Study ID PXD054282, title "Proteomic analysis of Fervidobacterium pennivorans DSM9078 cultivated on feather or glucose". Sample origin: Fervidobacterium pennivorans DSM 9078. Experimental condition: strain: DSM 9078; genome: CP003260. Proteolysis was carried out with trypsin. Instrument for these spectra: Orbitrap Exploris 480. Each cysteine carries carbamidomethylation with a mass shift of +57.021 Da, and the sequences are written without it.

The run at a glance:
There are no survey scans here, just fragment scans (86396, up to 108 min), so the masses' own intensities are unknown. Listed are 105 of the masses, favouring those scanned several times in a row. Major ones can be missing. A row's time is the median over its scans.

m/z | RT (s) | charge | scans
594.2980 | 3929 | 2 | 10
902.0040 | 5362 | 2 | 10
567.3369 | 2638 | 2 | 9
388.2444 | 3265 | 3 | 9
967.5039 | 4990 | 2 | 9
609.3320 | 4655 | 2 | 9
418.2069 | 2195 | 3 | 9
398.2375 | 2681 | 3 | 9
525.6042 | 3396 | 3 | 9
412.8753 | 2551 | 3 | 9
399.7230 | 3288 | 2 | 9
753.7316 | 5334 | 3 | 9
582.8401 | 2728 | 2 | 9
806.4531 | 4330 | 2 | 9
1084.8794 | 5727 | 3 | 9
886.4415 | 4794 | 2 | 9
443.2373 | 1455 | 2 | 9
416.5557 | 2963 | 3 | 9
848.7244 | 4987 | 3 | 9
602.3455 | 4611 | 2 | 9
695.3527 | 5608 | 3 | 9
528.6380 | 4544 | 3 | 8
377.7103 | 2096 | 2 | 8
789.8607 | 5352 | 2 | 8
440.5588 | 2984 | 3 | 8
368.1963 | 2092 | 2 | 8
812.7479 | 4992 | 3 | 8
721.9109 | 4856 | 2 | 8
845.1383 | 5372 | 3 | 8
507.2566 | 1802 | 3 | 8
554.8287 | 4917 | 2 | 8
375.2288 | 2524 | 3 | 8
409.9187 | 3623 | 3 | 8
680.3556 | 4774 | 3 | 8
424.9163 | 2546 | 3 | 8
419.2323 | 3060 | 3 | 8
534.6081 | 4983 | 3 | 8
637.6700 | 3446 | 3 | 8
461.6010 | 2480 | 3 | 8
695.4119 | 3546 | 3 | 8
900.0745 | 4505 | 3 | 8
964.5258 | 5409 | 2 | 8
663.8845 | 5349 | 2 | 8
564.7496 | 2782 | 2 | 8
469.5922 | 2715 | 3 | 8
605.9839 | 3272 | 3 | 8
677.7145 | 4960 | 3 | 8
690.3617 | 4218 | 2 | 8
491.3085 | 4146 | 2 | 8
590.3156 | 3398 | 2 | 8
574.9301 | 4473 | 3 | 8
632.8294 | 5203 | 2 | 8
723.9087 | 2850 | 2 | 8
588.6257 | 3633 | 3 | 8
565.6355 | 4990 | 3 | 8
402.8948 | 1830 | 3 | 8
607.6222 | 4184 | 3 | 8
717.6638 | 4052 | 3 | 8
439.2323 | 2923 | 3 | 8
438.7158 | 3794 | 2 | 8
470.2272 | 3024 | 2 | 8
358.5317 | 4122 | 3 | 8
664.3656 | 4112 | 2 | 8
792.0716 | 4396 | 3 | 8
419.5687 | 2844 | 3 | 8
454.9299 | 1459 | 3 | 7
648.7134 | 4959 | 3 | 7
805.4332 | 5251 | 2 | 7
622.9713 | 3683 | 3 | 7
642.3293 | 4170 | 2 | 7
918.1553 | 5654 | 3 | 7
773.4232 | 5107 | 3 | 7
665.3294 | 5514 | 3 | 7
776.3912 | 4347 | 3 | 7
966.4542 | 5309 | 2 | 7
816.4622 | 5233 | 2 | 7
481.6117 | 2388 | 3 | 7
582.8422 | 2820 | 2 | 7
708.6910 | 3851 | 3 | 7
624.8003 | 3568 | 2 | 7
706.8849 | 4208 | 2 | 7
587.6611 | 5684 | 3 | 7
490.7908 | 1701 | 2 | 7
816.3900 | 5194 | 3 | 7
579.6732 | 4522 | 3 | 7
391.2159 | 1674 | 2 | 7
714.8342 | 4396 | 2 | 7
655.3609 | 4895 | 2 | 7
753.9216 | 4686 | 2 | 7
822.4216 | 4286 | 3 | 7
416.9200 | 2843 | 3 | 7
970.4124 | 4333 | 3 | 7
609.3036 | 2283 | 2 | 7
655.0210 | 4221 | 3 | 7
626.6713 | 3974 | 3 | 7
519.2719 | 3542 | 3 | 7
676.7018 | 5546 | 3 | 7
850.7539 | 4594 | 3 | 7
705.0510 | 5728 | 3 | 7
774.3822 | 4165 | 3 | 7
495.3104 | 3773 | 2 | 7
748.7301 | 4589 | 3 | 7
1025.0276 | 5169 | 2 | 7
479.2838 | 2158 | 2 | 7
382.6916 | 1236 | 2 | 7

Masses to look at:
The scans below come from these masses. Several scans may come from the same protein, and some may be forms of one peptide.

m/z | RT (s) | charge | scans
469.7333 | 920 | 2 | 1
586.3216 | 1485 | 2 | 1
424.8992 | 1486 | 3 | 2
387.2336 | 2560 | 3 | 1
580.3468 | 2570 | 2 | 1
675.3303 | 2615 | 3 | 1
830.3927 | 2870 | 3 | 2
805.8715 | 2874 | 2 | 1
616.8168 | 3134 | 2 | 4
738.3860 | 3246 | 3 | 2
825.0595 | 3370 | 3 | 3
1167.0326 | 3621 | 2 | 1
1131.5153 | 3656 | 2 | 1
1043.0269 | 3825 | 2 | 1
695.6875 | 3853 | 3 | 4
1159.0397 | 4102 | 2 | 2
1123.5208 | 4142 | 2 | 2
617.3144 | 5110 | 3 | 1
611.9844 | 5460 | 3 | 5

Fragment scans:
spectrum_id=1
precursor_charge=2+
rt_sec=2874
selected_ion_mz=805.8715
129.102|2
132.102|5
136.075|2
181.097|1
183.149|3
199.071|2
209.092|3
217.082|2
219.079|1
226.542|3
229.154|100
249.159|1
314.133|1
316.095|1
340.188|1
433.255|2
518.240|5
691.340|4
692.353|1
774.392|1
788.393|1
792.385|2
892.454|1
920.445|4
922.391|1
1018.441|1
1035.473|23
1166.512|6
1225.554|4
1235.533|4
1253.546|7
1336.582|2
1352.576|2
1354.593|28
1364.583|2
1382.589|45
Rank 1: IYREETQDMSEPI, confident, 99%
Protein: Dipeptidase, putative (Ferpe_1227, H9UCS2)
Assignments:
132.10: y1
136.08: immonium Y
199.07: int. SE-H2O
217.08: int. SE
219.08: int. MS
229.15: y2
249.16: a2
314.13: int. SEP
340.19: y3-H2O
433.26: b3
518.24: b8++
691.34: b5
792.39: b6
892.45: a7
920.45: b7
1018.44: b8-NH3
1035.47: b8
1166.51: b9
1225.55: a10
1235.53: b10-H2O
1253.55: b10
1354.59: a11
1364.58: b11-H2O
1382.59: b11

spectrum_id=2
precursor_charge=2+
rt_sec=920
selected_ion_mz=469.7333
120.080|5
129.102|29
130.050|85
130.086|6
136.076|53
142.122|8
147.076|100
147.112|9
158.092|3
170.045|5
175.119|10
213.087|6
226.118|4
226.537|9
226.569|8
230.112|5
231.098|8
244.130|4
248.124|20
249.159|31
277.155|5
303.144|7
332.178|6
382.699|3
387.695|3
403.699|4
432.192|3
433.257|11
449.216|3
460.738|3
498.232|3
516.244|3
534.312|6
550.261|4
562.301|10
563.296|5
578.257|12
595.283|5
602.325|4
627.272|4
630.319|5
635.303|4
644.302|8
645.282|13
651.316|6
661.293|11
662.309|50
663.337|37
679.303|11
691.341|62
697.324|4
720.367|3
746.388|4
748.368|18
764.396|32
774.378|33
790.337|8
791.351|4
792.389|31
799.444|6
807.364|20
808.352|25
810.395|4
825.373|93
Compared with scan 1, this peptide measures about 672.28 Da lighter. Recurring here: scan 1's b3, b5 and b6.
Rank 1: IYREETQ, confident, 99%
Protein: Dipeptidase, putative (Ferpe_1227, H9UCS2)
Assignments:
130.05: y1-NH3
136.08: immonium Y
147.08: y1
230.11: y2-H2O
231.10: y2-NH3
248.12: y2
249.16: a2
277.16: b2
387.70: b6-H2O++
433.26: b3
449.22: int. YRE
516.24: int. REET
562.30: b4
578.26: int. YREE
644.30: y5-H2O
645.28: y5-NH3
662.31: y5
691.34: b5
764.40: a6
774.38: b6-H2O
792.39: b6
807.36: y6-H2O
808.35: y6-NH3
825.37: y6

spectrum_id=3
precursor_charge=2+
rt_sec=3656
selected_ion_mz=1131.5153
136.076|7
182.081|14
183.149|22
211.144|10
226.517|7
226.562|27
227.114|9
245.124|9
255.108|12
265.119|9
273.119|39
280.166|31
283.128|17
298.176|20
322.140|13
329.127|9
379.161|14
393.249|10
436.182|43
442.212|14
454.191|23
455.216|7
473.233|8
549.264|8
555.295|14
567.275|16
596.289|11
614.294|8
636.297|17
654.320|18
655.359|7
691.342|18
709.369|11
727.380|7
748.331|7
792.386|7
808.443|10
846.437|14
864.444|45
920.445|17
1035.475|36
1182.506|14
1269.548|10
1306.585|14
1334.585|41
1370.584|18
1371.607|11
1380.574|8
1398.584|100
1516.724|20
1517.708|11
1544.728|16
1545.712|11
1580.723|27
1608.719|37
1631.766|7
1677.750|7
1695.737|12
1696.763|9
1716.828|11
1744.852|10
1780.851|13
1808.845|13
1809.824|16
Relative to scan 1, this peptide measures about 651.29 Da heavier. The peaks in common include scan 1's b5, b6, b7 and b8.
Rank 1: IYREETQDM(ox)SEPISIGGGTY, confident, 99%
Protein: Dipeptidase, putative (Ferpe_1227, H9UCS2)
Assignments:
136.08: immonium Y
182.08: y1
183.15: int. PI-CO
211.14: int. PI
265.12: y2-H2O
273.12: int. GGGT
280.17: int. PIS-H2O
283.13: y2
298.18: int. PIS
322.14: y3-H2O
379.16: y4-H2O
436.18: y5-H2O
454.19: y5
549.26: y6-H2O
567.28: y6
636.30: y7-H2O
654.32: y7
691.34: b5
748.33: b12++
792.39: b6
846.44: y9-H2O
864.44: y9
920.45: b7
1035.48: b8
1182.51: b9
1269.55: b10
1334.59: b11-CH4SO
1370.58: a11
1380.57: b11-H2O
1398.58: b11
1544.73: b13-CH4SO
1580.72: a13
1608.72: b13
1677.75: b14-H2O
1695.74: b14
1780.85: a15
1808.85: b15

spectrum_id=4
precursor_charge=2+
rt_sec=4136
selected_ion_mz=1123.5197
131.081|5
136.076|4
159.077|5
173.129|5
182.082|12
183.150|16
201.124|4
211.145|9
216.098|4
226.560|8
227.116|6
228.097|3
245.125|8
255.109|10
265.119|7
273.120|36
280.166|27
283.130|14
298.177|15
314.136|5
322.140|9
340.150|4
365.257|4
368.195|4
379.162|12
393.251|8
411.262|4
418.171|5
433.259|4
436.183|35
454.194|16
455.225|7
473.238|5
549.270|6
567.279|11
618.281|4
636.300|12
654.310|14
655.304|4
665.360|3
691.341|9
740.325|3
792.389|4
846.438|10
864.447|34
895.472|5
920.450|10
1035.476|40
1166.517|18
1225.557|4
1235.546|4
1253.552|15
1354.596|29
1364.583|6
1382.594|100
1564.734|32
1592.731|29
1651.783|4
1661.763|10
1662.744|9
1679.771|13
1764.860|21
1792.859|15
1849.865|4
Relative to scan 3, this peptide measures about 15.99 Da lighter. Shared peaks include scan 3's b7, b8, y1, y2, y5, y6, y7 and y9. Moved by the same mass, divided by the ion's charge: scan 3's b9 to 1166.52, b10 to 1253.55, b11 to 1382.59, b12++ to 740.33, b13 to 1592.73.
Rank 1: IYREETQDMSEPISIGGGTY, confident, 99%
Protein: Dipeptidase, putative (Ferpe_1227, H9UCS2)
Assignments:
131.08: int. GT-CO
136.08: immonium Y
159.08: int. GT
173.13: int. IS-CO
182.08: y1
183.15: int. PI-CO
201.12: int. IS
211.15: int. PI
216.10: int. GGT
265.12: y2-H2O
273.12: int. GGGT
280.17: int. PIS-H2O
283.13: y2
298.18: int. PIS
314.14: int. SEP
322.14: y3-H2O
340.15: y3
379.16: y4-H2O
411.26: int. PISI
433.26: b3
436.18: y5-H2O
454.19: y5
549.27: y6-H2O
567.28: y6
636.30: y7-H2O
654.31: y7
691.34: b5
740.33: b12++
792.39: b6
846.44: y9-H2O
864.45: y9
920.45: b7
1035.48: b8
1166.52: b9
1225.56: a10
1235.55: b10-H2O
1253.55: b10
1354.60: a11
1364.58: b11-H2O
1382.59: b11
1564.73: a13
1592.73: b13
1661.76: b14-H2O
1662.74: b14-NH3
1679.77: b14
1764.86: a15
1792.86: b15
1849.87: b16

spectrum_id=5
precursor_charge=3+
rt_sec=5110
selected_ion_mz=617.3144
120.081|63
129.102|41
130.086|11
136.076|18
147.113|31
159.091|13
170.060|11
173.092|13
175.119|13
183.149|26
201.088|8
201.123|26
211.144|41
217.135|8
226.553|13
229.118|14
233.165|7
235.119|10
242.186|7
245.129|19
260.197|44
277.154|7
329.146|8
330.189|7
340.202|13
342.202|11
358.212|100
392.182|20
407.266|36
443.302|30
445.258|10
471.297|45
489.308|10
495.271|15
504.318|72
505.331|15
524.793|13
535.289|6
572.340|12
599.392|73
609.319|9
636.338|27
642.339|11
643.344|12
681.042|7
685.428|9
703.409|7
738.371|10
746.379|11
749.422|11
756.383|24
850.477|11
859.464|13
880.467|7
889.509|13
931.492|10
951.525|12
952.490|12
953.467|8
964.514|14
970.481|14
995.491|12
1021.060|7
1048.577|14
Rank 1: HPIFFNVDMITM(ox)QIK, confident, 99%
Protein: Dipeptidase, putative (Ferpe_1227, H9UCS2)
Assignments:
120.08: immonium F
129.10: y1-H2O
130.09: y1-NH3
147.11: y1
235.12: b2
242.19: y2-H2O
260.20: y2
329.15: int. NVD
330.19: b3-H2O
358.21: int. PIF
495.27: b4
535.29: y4
572.34: y5-CH4SO
636.34: y5
642.34: b5
685.43: y6-CH4SO
738.37: b6-H2O
749.42: y6
756.38: b6
880.47: y7
931.49: y8-CH4SO
970.48: b8
995.49: y8

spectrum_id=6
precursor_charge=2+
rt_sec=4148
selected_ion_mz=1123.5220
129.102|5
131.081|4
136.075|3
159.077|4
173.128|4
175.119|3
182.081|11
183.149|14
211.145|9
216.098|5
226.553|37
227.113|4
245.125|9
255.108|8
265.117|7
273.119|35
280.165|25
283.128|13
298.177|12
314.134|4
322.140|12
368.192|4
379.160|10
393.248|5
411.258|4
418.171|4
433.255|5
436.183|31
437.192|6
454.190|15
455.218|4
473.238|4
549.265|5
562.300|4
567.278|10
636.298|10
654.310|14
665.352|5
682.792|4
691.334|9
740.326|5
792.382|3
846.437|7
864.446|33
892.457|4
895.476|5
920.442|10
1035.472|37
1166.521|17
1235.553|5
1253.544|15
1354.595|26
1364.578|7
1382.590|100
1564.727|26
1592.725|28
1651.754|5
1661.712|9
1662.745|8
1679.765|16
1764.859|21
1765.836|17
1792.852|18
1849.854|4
Same precursor as scan 4 and at about the same time. Shared peaks include scan 4's b15, b16, y1, y2, y5, y6, y7 and y9.
Rank 1: IYREETQDMSEPISIGGGTY, confident, 99%
Protein: Dipeptidase, putative (Ferpe_1227, H9UCS2)
Assignments:
131.08: int. GT-CO
136.08: immonium Y
159.08: int. GT
182.08: y1
183.15: int. PI-CO
211.15: int. PI
216.10: int. GGT
265.12: y2-H2O
273.12: int. GGGT
280.17: int. PIS-H2O
283.13: y2
298.18: int. PIS
314.13: int. SEP
322.14: y3-H2O
379.16: y4-H2O
411.26: int. PISI
433.26: b3
436.18: y5-H2O
454.19: y5
549.27: y6-H2O
562.30: b4
567.28: y6
636.30: y7-H2O
654.31: y7
682.79: b11-H2O++
691.33: b5
740.33: b12++
792.38: b6
846.44: y9-H2O
864.45: y9
892.46: a7
920.44: b7
1035.47: b8
1166.52: b9
1235.55: b10-H2O
1253.54: b10
1354.60: a11
1364.58: b11-H2O
1382.59: b11
1564.73: a13
1592.73: b13
1651.75: a14
1662.75: b14-NH3
1679.77: b14
1792.85: b15
1849.85: b16

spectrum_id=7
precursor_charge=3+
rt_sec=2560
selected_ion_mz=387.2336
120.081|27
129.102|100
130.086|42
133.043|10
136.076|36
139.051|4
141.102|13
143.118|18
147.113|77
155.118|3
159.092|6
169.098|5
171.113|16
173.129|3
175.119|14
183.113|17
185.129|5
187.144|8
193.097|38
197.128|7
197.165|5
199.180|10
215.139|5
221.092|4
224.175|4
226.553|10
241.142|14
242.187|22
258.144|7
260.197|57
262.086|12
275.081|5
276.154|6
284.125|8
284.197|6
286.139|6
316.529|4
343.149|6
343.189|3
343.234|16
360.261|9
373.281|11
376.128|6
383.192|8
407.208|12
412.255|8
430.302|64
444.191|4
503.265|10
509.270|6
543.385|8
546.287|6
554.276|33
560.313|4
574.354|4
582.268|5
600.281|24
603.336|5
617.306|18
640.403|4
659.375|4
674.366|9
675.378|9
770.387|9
Rank 1: KLTCNLGILK, confident, 99%
Protein: Dipeptidase, putative (Ferpe_1227, H9UCS2)
Assignments:
129.10: y1-H2O
130.09: y1-NH3
133.04: immonium C(cam)
143.12: int. LG-CO
147.11: y1
171.11: int. LG
187.14: y3++
197.13: int. LT-H2O
215.14: int. LT
224.18: b2-H2O
242.19: b2
260.20: y2
262.09: int. TC
275.08: int. CN
284.20: int. LGI
343.23: b3
373.28: y3
376.13: int. TCN
430.30: y4
503.27: b4
543.39: y5
600.28: b5-NH3
617.31: b5
640.40: y6-NH3
770.39: b7-NH3

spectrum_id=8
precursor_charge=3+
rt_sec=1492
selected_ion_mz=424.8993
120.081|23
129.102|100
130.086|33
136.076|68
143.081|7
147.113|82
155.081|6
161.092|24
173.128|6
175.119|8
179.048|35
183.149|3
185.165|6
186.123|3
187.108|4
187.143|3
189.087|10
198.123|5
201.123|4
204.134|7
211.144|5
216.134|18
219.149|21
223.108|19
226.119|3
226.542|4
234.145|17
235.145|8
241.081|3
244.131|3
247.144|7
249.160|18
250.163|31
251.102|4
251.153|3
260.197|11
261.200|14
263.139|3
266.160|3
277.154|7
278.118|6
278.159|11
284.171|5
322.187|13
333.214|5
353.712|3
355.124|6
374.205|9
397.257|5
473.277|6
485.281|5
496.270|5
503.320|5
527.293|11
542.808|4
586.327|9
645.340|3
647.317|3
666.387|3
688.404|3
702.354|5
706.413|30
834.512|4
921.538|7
Rank 1: TSYSKPLYVSK, confident, 99%
Protein: Dipeptidase, putative (Ferpe_1227, H9UCS2)
Assignments:
129.10: y1-H2O
130.09: y1-NH3
136.08: immonium Y
147.11: y1
161.09: a2
189.09: b2
216.13: y2-H2O
234.15: y2
333.21: y3
353.71: y6++
374.21: int. PLY
473.28: int. PLYV
496.27: y4
542.81: y9++
586.33: y10++
688.40: y6-H2O
706.41: y6
834.51: y7
921.54: y8

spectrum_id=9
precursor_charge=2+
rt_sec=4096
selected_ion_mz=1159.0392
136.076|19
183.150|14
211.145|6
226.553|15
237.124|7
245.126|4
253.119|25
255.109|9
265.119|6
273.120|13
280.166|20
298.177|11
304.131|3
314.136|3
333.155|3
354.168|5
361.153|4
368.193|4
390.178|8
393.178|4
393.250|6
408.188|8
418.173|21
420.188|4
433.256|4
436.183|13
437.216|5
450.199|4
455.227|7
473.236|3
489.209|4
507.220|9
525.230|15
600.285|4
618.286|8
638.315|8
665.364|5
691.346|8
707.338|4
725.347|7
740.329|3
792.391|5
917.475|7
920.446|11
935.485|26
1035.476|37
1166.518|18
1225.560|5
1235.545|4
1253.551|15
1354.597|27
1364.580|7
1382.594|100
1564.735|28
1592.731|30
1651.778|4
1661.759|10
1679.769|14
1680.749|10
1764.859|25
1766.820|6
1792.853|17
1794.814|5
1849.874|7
Relative to scan 6, the neutral mass is about 71.03 Da heavier. Shared peaks include that scan's b9, b10, b11, b12++, b13, b14, b15 and b16. Shifted by that mass: scan 6's y1 to 253.12 (y2 here), y2 to 354.17 (y3 here), y5 to 525.23 (y6 here), y6 to 638.32 (y7 here), y7 to 725.35 (y8 here).
Rank 1: IYREETQDMSEPISIGGGTYA, confident, 99%
Protein: Dipeptidase, putative (Ferpe_1227, H9UCS2)
Assignments:
136.08: immonium Y
183.15: int. PI-CO
211.15: int. PI
237.12: int. TY-CO
253.12: y2
265.12: int. TY
273.12: int. GGGT
280.17: int. PIS-H2O
298.18: int. PIS
314.14: int. SEP
354.17: y3
393.18: y4-H2O
433.26: b3
450.20: y5-H2O
507.22: y6-H2O
525.23: y6
638.32: y7
691.35: b5
707.34: y8-H2O
725.35: y8
740.33: b12++
792.39: b6
917.48: y10-H2O
920.45: b7
935.49: y10
1035.48: b8
1166.52: b9
1225.56: a10
1235.55: b10-H2O
1253.55: b10
1354.60: a11
1364.58: b11-H2O
1382.59: b11
1564.74: a13
1592.73: b13
1651.78: a14
1661.76: b14-H2O
1679.77: b14
1764.86: a15
1792.85: b15
1849.87: b16

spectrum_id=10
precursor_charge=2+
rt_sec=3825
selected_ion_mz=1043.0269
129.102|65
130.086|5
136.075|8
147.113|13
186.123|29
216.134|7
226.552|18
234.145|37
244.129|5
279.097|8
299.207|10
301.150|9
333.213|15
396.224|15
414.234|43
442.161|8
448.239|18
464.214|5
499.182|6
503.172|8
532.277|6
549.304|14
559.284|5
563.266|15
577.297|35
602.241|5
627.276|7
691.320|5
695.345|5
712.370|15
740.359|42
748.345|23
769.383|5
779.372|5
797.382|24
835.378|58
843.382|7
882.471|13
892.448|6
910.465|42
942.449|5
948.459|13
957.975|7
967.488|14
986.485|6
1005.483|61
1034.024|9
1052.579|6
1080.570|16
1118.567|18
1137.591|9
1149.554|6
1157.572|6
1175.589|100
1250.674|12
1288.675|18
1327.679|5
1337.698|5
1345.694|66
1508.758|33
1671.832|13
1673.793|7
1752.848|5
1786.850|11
Rank 1: LGKDYYGIGLGISGQDDVSK, confident, 99%
Protein: Dipeptidase, putative (Ferpe_1227, H9UCS2)
Assignments:
129.10: y1-H2O
130.09: y1-NH3
136.08: immonium Y
147.11: y1
186.12: int. GK
216.13: y2-H2O
234.15: y2
244.13: int. KD
279.10: int. DY
299.21: b3
301.15: int. GKD
333.21: y3
396.22: b4-H2O
414.23: b4
442.16: int. DYY
448.24: y4
464.21: int. GKDY
499.18: int. DYYG
532.28: b10-NH3++
549.30: a5
559.28: b5-H2O
563.27: y5
577.30: b5
691.32: y6
712.37: a6
740.36: b6
748.35: y7
769.38: a7
779.37: b7-H2O
797.38: b7
835.38: y8
882.47: a8
892.45: b8-H2O
910.47: b8
948.46: y9
957.98: y18++
967.49: b9
986.49: y19++
1005.48: y10
1034.02: parent-H2O++
1052.58: a10
1080.57: b10
1118.57: y11
1137.59: b11
1157.57: y12-H2O
1175.59: y12
1250.67: b12
1288.68: y13
1327.68: y14-H2O
1337.70: b13
1345.69: y14
1508.76: y15
1671.83: y16
1752.85: b17
1786.85: y17

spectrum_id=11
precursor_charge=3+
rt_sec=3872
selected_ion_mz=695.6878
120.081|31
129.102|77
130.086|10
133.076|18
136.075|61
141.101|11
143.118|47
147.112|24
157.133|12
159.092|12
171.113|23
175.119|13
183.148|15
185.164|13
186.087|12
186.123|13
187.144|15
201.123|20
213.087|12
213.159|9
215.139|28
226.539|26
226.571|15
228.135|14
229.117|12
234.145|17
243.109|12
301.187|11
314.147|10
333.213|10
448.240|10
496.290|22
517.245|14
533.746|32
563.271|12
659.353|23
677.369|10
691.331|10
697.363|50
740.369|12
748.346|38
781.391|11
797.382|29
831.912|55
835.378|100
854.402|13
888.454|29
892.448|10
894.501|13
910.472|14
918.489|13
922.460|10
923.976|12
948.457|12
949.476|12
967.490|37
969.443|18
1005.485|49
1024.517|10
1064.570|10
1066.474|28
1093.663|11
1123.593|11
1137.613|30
Same neutral mass as scan 10, at another charge. The peaks in common include scan 10's y3, y4, y5, y6, y7, y8, y9 and y10.
Rank 1: LGKDYYGIGLGISGQDDVSK, confident, 99%
Protein: Dipeptidase, putative (Ferpe_1227, H9UCS2)
Assignments:
129.10: y1-H2O
130.09: y1-NH3
136.08: immonium Y
141.10: b3-H2O++
143.12: a2
147.11: y1
171.11: b2
186.09: int. GQ
186.12: int. GK
201.12: int. IS
228.14: int. GIG
234.15: y2
333.21: y3
448.24: y4
563.27: y5
691.33: y6
740.37: b6
748.35: y7
797.38: b7
835.38: y8
892.45: b8-H2O
910.47: b8
948.46: y9
949.48: b9-H2O
967.49: b9
1005.49: y10

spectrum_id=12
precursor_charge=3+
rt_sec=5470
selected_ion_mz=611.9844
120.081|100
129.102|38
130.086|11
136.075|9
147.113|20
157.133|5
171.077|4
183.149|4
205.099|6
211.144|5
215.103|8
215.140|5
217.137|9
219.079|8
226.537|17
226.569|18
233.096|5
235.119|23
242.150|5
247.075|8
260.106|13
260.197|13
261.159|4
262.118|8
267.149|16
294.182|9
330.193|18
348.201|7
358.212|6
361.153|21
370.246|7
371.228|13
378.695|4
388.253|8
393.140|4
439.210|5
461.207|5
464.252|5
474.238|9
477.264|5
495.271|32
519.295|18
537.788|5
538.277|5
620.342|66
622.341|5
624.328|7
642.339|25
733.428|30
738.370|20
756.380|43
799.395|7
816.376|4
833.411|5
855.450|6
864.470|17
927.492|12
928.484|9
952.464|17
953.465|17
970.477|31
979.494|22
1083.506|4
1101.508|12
Relative to scan 5, the neutral mass is about 15.99 Da lighter. Shared peaks include that scan's b2, b4, b5, b6, b8, y1 and y2. Moved by the same mass: scan 5's y4 to 519.30, y5 to 620.34, y6 to 733.43, y7 to 864.47, y8 to 979.49.
Rank 1: HPIFFNVDMITMQIK, confident, 99%
Protein: Dipeptidase, putative (Ferpe_1227, H9UCS2)
Assignments:
120.08: immonium F
129.10: y1-H2O
130.09: y1-NH3
147.11: y1
183.15: int. PI-CO
205.10: int. TM-CO
211.14: int. PI
215.10: int. VD
215.14: int. IT
219.08: int. DM-CO
233.10: int. TM
235.12: b2
242.15: int. QI
247.08: int. DM
260.11: int. MQ
260.20: y2
261.16: int. IF
262.12: int. FN
330.19: b3-H2O
348.20: b3
358.21: y6-H2O++
361.15: int. TMQ
370.25: y3-H2O
371.23: y3-NH3
378.70: b6++
388.25: y3
461.21: int. DMIT
474.24: int. ITMQ
477.26: b4-H2O
495.27: b4
519.30: y4
620.34: y5
624.33: b5-H2O
642.34: b5
733.43: y6
738.37: b6-H2O
756.38: b6
855.45: b7
864.47: y7
952.46: b8-H2O
953.47: b8-H2O isotope
970.48: b8
979.49: y8
1083.51: b9-H2O
1101.51: b9

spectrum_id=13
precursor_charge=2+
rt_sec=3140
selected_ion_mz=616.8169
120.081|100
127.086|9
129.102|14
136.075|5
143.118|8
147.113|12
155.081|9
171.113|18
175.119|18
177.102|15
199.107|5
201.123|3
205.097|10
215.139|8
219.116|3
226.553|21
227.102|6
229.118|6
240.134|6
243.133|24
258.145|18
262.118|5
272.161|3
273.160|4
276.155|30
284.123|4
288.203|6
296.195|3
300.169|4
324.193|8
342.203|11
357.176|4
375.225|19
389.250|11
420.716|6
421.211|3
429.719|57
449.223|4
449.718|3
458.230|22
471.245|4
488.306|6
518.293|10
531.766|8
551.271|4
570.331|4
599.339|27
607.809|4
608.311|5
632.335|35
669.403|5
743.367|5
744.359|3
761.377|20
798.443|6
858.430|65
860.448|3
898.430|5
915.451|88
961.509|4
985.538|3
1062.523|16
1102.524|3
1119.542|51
Rank 1: IGFGPENETIR, confident, 99%
Protein: Dipeptidase, putative (Ferpe_1227, H9UCS2)
Assignments:
120.08: immonium F
127.09: int. GP-CO
143.12: a2
155.08: int. GP
171.11: b2
175.12: y1
177.10: int. GF-CO
199.11: int. PE-CO
205.10: int. GF
215.14: int. TI
227.10: int. PE
262.12: int. GFG
284.12: int. GPE
288.20: y2
300.17: b3-H2O
389.25: y3
420.72: y7-H2O++
429.72: y7++
449.22: y8-H2O++
449.72: y8-NH3++
458.23: y8++
518.29: y4
531.77: y9++
551.27: y10-H2O++
607.81: parent-H2O++
608.31: parent-H2O++ isotope
632.34: y5
743.37: y6-H2O
761.38: y6
858.43: y7
898.43: y8-NH3
915.45: y8
1062.52: y9
1102.52: y10-NH3
1119.54: y10

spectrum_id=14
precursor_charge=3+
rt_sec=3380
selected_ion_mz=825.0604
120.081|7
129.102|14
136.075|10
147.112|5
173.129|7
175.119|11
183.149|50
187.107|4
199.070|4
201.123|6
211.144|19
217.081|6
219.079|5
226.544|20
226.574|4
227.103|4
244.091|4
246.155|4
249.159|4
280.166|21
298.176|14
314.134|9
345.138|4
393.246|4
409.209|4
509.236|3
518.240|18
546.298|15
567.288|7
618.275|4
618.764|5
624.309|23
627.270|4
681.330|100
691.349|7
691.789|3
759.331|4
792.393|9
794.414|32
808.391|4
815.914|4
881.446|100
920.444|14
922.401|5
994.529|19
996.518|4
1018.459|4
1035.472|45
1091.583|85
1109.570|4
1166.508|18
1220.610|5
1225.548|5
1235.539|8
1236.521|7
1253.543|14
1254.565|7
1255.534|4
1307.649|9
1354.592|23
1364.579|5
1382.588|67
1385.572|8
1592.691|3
Against scan 9, this peptide measures about 156.10 Da heavier. Shared peaks include scan 9's b6, b7, b8, b9, b10 and b11. Shifted by that mass: that scan's y6 to 681.33 (y7 here), y7 to 794.41 (y8 here), y8 to 881.45 (y9 here), y10 to 1091.58 (y11 here).
Rank 1: IYREETQDMSEPISIGGGTYAR, confident, 99%
Protein: Dipeptidase, putative (Ferpe_1227, H9UCS2)
Assignments:
136.08: immonium Y
173.13: int. IS-CO
175.12: y1
183.15: int. PI-CO
199.07: int. SE-H2O
201.12: int. IS
211.14: int. PI
217.08: int. SE
219.08: int. MS
227.10: int. EP
244.09: int. QD
246.16: y2
249.16: a2
280.17: int. PIS-H2O
298.18: int. PIS
314.13: int. SEP
345.14: int. TQD
509.24: b8-H2O++
518.24: b8++
546.30: y11++
567.29: y5
618.28: b10-H2O++
618.76: b10-NH3++
624.31: y6
627.27: b10++
681.33: y7
792.39: b6
794.41: y8
881.45: y9
920.44: b7
994.53: y10
1035.47: b8
1091.58: y11
1166.51: b9
1225.55: a10
1235.54: b10-H2O
1236.52: b10-NH3
1253.54: b10
1307.65: y13
1354.59: a11
1364.58: b11-H2O
1382.59: b11

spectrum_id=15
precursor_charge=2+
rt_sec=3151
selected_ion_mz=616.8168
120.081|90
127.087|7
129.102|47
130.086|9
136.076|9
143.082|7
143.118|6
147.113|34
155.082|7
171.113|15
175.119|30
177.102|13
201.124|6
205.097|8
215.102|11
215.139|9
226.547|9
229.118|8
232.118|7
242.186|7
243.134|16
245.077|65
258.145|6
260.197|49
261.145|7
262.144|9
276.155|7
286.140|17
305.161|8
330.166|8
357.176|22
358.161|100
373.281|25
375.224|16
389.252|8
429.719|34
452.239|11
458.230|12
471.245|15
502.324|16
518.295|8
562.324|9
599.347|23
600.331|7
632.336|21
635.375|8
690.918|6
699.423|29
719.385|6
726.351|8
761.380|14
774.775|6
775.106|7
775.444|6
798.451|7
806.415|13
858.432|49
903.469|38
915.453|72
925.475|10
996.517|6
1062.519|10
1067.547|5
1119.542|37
Same precursor as scan 13 and at about the same time. Shared peaks include that scan's y5, y6, y7, y7++, y8, y8++, y9 and y10.
Rank 1: IGFGPENETIR, confident, 99%
Protein: Dipeptidase, putative (Ferpe_1227, H9UCS2)
Assignments:
120.08: immonium F
143.12: a2
171.11: b2
175.12: y1
389.25: y3
429.72: y7++
458.23: y8++
518.30: y4
632.34: y5
761.38: y6
858.43: y7
915.45: y8
1062.52: y9
1119.54: y10

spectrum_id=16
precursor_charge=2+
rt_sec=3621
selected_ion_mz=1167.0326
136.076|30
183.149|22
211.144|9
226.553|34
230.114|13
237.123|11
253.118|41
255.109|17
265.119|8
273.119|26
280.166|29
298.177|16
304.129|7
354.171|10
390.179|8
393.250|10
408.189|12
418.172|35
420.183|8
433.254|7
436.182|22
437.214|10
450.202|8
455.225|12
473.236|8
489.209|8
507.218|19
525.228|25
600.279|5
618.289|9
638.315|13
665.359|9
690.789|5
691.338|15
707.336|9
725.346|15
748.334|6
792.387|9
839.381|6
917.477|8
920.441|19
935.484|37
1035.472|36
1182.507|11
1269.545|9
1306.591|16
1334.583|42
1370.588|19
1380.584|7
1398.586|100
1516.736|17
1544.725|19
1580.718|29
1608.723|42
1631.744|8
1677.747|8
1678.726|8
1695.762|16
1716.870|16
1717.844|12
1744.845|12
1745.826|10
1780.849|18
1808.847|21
Relative to scan 9, the neutral mass is about 15.99 Da heavier. Shared peaks include scan 9's b7, b8, y2, y3, y6, y7, y8 and y10. Shifted by that mass, divided by the ion's charge: scan 9's b9 to 1182.51, b10 to 1269.55, b11 to 1398.59, b12++ to 748.33, b13 to 1608.72.
Rank 1: IYREETQDM(ox)SEPISIGGGTYA, confident, 99%
Protein: Dipeptidase, putative (Ferpe_1227, H9UCS2)
Assignments:
136.08: immonium Y
183.15: int. PI-CO
211.14: int. PI
230.11: int. TQ
237.12: int. TY-CO
253.12: y2
265.12: int. TY
273.12: int. GGGT
280.17: int. PIS-H2O
298.18: int. PIS
354.17: y3
433.25: b3
450.20: y5-H2O
507.22: y6-H2O
525.23: y6
638.32: y7
690.79: b11-H2O++
691.34: b5
707.34: y8-H2O
725.35: y8
748.33: b12++
792.39: b6
839.38: b14-H2O++
917.48: y10-H2O
920.44: b7
935.48: y10
1035.47: b8
1182.51: b9
1269.55: b10
1334.58: b11-CH4SO
1370.59: a11
1380.58: b11-H2O
1398.59: b11
1544.73: b13-CH4SO
1580.72: a13
1608.72: b13
1631.74: b14-CH4SO
1677.75: b14-H2O
1678.73: b14-NH3
1695.76: b14
1744.85: b15-CH4SO
1780.85: a15
1808.85: b15

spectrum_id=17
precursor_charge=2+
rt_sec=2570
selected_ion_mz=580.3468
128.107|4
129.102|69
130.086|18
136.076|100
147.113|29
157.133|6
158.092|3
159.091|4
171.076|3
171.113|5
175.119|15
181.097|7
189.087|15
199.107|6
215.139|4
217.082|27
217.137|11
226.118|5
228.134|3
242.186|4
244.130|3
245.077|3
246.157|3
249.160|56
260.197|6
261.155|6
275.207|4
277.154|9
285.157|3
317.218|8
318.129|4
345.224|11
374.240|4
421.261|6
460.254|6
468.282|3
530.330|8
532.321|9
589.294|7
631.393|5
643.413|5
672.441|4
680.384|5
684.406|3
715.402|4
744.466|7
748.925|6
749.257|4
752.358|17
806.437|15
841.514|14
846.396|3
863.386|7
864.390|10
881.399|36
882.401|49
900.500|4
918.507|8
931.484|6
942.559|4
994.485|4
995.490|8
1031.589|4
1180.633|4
Same neutral mass as scan 7, at another charge and at about the same time. The peaks in common include that scan's b2, y1 and y2.
Rank 1: KLTCNLGILK, fairly confident, 90%
Protein: Dipeptidase, putative (Ferpe_1227, H9UCS2)
Assignments:
129.10: y1-H2O
130.09: y1-NH3
147.11: y1
242.19: b2
260.20: y2
900.50: b8
918.51: y8
1031.59: y9
Probable second peptide in the scan: YIEYEDVAR [z=2] - y1 175.12, y2 246.16, b2 277.15, y3 345.22, y4 460.25, y5 589.29, y6 752.36, y7 881.40, y8 994.49

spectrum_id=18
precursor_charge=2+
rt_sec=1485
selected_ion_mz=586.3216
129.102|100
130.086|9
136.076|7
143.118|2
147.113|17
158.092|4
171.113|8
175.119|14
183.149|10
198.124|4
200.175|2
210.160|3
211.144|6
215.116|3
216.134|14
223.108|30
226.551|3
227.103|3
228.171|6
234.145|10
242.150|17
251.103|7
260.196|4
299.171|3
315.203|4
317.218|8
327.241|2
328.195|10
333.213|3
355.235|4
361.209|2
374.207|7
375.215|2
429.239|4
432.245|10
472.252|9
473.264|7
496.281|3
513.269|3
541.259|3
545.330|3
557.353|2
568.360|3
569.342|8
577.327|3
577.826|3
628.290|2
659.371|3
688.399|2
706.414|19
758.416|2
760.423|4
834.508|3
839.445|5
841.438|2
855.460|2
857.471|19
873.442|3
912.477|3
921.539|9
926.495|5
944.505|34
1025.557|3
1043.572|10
Relative to scan 8, the neutral mass is about 101.05 Da lighter. Shared peaks include scan 8's y1, y2, y3, y4, y6, y7 and y8.
Rank 1: SYSKPLYVSK, confident, 99%
Protein: Dipeptidase, putative (Ferpe_1227, H9UCS2)
Assignments:
129.10: y1-H2O
130.09: y1-NH3
136.08: immonium Y
147.11: y1
216.13: y2-H2O
223.11: a2
234.15: y2
251.10: b2
315.20: y3-H2O
333.21: y3
374.21: int. PLY
496.28: y4
513.27: b9++
688.40: y6-H2O
706.41: y6
834.51: y7
921.54: y8

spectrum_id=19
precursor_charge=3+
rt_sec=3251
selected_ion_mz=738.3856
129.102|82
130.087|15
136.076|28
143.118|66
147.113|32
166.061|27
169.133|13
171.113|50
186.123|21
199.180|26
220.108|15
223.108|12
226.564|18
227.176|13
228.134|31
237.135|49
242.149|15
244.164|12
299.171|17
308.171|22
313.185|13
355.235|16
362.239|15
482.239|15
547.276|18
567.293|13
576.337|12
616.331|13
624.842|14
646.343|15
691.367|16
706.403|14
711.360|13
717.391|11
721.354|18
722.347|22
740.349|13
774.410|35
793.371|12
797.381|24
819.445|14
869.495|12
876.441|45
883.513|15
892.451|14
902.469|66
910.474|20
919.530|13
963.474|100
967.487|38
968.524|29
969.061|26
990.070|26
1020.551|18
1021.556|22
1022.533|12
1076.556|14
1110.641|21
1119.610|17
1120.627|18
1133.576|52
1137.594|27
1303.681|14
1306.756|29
Against scan 11, the neutral mass is about 128.09 Da heavier. Shared peaks include that scan's b2, b7, b8, b9 and y1. Shifted by that mass: that scan's y2 to 362.24 (y3 here), y4 to 576.34 (y5 here), y5 to 691.37 (y6 here), y7 to 876.44 (y8 here), y8 to 963.47 (y9 here).
Rank 1: LGKDYYGIGLGISGQDDVSKK, confident, 99%
Protein: Dipeptidase, putative (Ferpe_1227, H9UCS2)
Assignments:
129.10: y1-H2O
130.09: y1-NH3
136.08: immonium Y
143.12: a2
147.11: y1
171.11: b2
186.12: int. GK
228.13: int. GIG
362.24: y3
482.24: y9++
567.29: y11++
576.34: y5
691.37: y6
722.35: b6-H2O
797.38: b7
876.44: y8
892.45: b8-H2O
910.47: b8
963.47: y9
967.49: b9
1076.56: y10
1133.58: y11
1137.59: b11
1303.68: y13

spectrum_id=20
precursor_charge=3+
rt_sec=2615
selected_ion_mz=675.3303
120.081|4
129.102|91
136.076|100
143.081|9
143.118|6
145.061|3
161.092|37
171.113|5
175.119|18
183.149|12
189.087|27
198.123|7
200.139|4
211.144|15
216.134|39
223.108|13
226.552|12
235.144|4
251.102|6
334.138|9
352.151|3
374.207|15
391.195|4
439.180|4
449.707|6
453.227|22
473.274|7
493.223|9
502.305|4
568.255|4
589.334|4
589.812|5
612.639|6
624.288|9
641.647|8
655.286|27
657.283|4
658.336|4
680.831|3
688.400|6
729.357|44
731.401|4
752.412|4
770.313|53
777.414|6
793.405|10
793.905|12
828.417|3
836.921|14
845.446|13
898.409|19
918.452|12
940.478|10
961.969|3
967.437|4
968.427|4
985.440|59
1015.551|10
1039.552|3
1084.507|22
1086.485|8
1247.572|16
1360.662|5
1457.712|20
Compared with scan 8, this peptide measures about 751.29 Da heavier. Recurring here: that scan's b2. Shifted by that mass: scan 8's y1 to 898.41 (y7 here), y2 to 985.44 (y8 here), y3 to 1084.51 (y9 here), y4 to 1247.57 (y10 here), y6 to 1457.71 (y12 here).
Rank 1: TSYSKPLYVSKDSDFMR, confident, 99%
Protein: Dipeptidase, putative (Ferpe_1227, H9UCS2)
Assignments:
120.08: immonium F
136.08: immonium Y
161.09: a2
175.12: y1
183.15: int. PL-CO
189.09: b2
198.12: int. SK-H2O
211.14: int. PL
216.13: int. SK
223.11: int. SY-CO
251.10: int. SY
334.14: b3-H2O
352.15: b3
374.21: int. PLY
439.18: b4
449.71: y7++
453.23: y3
473.27: int. PLYV
493.22: y8++
502.31: int. KPLY
568.26: y4
612.64: y15+++
624.29: y10++
641.65: y16+++
655.29: y5
680.83: y11++
688.40: int. PLYVSK
729.36: y12++
770.31: y6
777.41: b7
793.41: y13++
793.91: y13++ isotope
836.92: y14++
898.41: y7
918.45: y15++
940.48: b8
961.97: y16++
967.44: y8-H2O
985.44: y8
1039.55: b9
1084.51: y9
1247.57: y10
1360.66: y11
1457.71: y12

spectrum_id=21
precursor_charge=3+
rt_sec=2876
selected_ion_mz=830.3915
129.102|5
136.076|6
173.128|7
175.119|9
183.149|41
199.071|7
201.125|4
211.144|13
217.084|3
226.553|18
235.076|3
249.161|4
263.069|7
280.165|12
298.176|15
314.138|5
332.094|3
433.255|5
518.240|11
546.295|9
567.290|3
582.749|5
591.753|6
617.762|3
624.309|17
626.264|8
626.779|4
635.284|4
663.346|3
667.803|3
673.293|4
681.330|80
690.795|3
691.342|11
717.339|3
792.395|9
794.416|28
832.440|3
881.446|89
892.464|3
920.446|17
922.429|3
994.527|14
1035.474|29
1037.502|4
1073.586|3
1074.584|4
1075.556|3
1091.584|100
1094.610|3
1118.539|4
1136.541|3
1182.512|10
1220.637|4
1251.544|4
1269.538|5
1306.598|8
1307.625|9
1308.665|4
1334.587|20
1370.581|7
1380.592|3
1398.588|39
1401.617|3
Compared with scan 14, this peptide measures about 15.99 Da heavier. The peaks in common include that scan's y5, y6, y7, y8, y9, y10, y11 and y11++. Shifted by that mass: that scan's b9 to 1182.51, b10 to 1269.54, b11 to 1398.59.
Rank 1: IYREETQDM(ox)SEPISIGGGTYAR, confident, 99%
Protein: Dipeptidase, putative (Ferpe_1227, H9UCS2)
Assignments:
136.08: immonium Y
173.13: int. IS-CO
175.12: y1
183.15: int. PI-CO
199.07: int. SE-H2O
201.13: int. IS
211.14: int. PI
217.08: int. SE
235.08: int. M(ox)S
249.16: a2
263.07: int. DM(ox)
280.17: int. PIS-H2O
298.18: int. PIS
433.26: b3
518.24: b8++
546.30: y11++
567.29: y5
582.75: b9-H2O++
591.75: b9++
624.31: y6
626.26: b10-H2O++
663.35: a5
681.33: y7
690.80: b11-H2O++
691.34: b5
792.40: b6
794.42: y8
881.45: y9
920.45: b7
994.53: y10
1035.47: b8
1091.58: y11
1182.51: b9
1220.64: y12
1269.54: b10
1334.59: b11-CH4SO
1370.58: a11
1398.59: b11

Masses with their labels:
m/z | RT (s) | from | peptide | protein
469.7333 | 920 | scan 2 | IYREETQ | Dipeptidase, putative (H9UCS2)
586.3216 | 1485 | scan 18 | SYSKPLYVSK | Dipeptidase, putative (H9UCS2)
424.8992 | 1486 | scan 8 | TSYSKPLYVSK | Dipeptidase, putative (H9UCS2)
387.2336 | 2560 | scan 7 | KLTCNLGILK | Dipeptidase, putative (H9UCS2)
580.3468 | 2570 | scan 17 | KLTCNLGILK | Dipeptidase, putative (H9UCS2)
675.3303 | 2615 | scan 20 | TSYSKPLYVSKDSDFMR | Dipeptidase, putative (H9UCS2)
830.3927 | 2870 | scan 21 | IYREETQDM(ox)SEPISIGGGTYAR | Dipeptidase, putative (H9UCS2)
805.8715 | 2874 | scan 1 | IYREETQDMSEPI | Dipeptidase, putative (H9UCS2)
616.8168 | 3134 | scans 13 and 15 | IGFGPENETIR | Dipeptidase, putative (H9UCS2)
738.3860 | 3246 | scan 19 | LGKDYYGIGLGISGQDDVSKK | Dipeptidase, putative (H9UCS2)
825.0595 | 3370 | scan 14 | IYREETQDMSEPISIGGGTYAR | Dipeptidase, putative (H9UCS2)
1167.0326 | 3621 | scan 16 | IYREETQDM(ox)SEPISIGGGTYA | Dipeptidase, putative (H9UCS2)
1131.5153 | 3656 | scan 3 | IYREETQDM(ox)SEPISIGGGTY | Dipeptidase, putative (H9UCS2)
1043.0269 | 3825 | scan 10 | LGKDYYGIGLGISGQDDVSK | Dipeptidase, putative (H9UCS2)
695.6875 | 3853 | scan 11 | LGKDYYGIGLGISGQDDVSK | Dipeptidase, putative (H9UCS2)
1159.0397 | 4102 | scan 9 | IYREETQDMSEPISIGGGTYA | Dipeptidase, putative (H9UCS2)
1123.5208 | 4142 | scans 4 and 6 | IYREETQDMSEPISIGGGTY | Dipeptidase, putative (H9UCS2)
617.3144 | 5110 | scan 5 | HPIFFNVDMITM(ox)QIK | Dipeptidase, putative (H9UCS2)
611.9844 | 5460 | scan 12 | HPIFFNVDMITMQIK | Dipeptidase, putative (H9UCS2)

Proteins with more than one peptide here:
- Scans 1, 2, 3, 4, 5, 6, 7, 8, 9, 10, 11, 12, 13, 14, 15, 16, 17, 18, 19, 20 and 21: 13 peptides of Dipeptidase, putative (Ferpe_1227, H9UCS2). These scans cover residues 289-299, 305-334, 348-362, 373-389 and 394-415 of its 463 residues.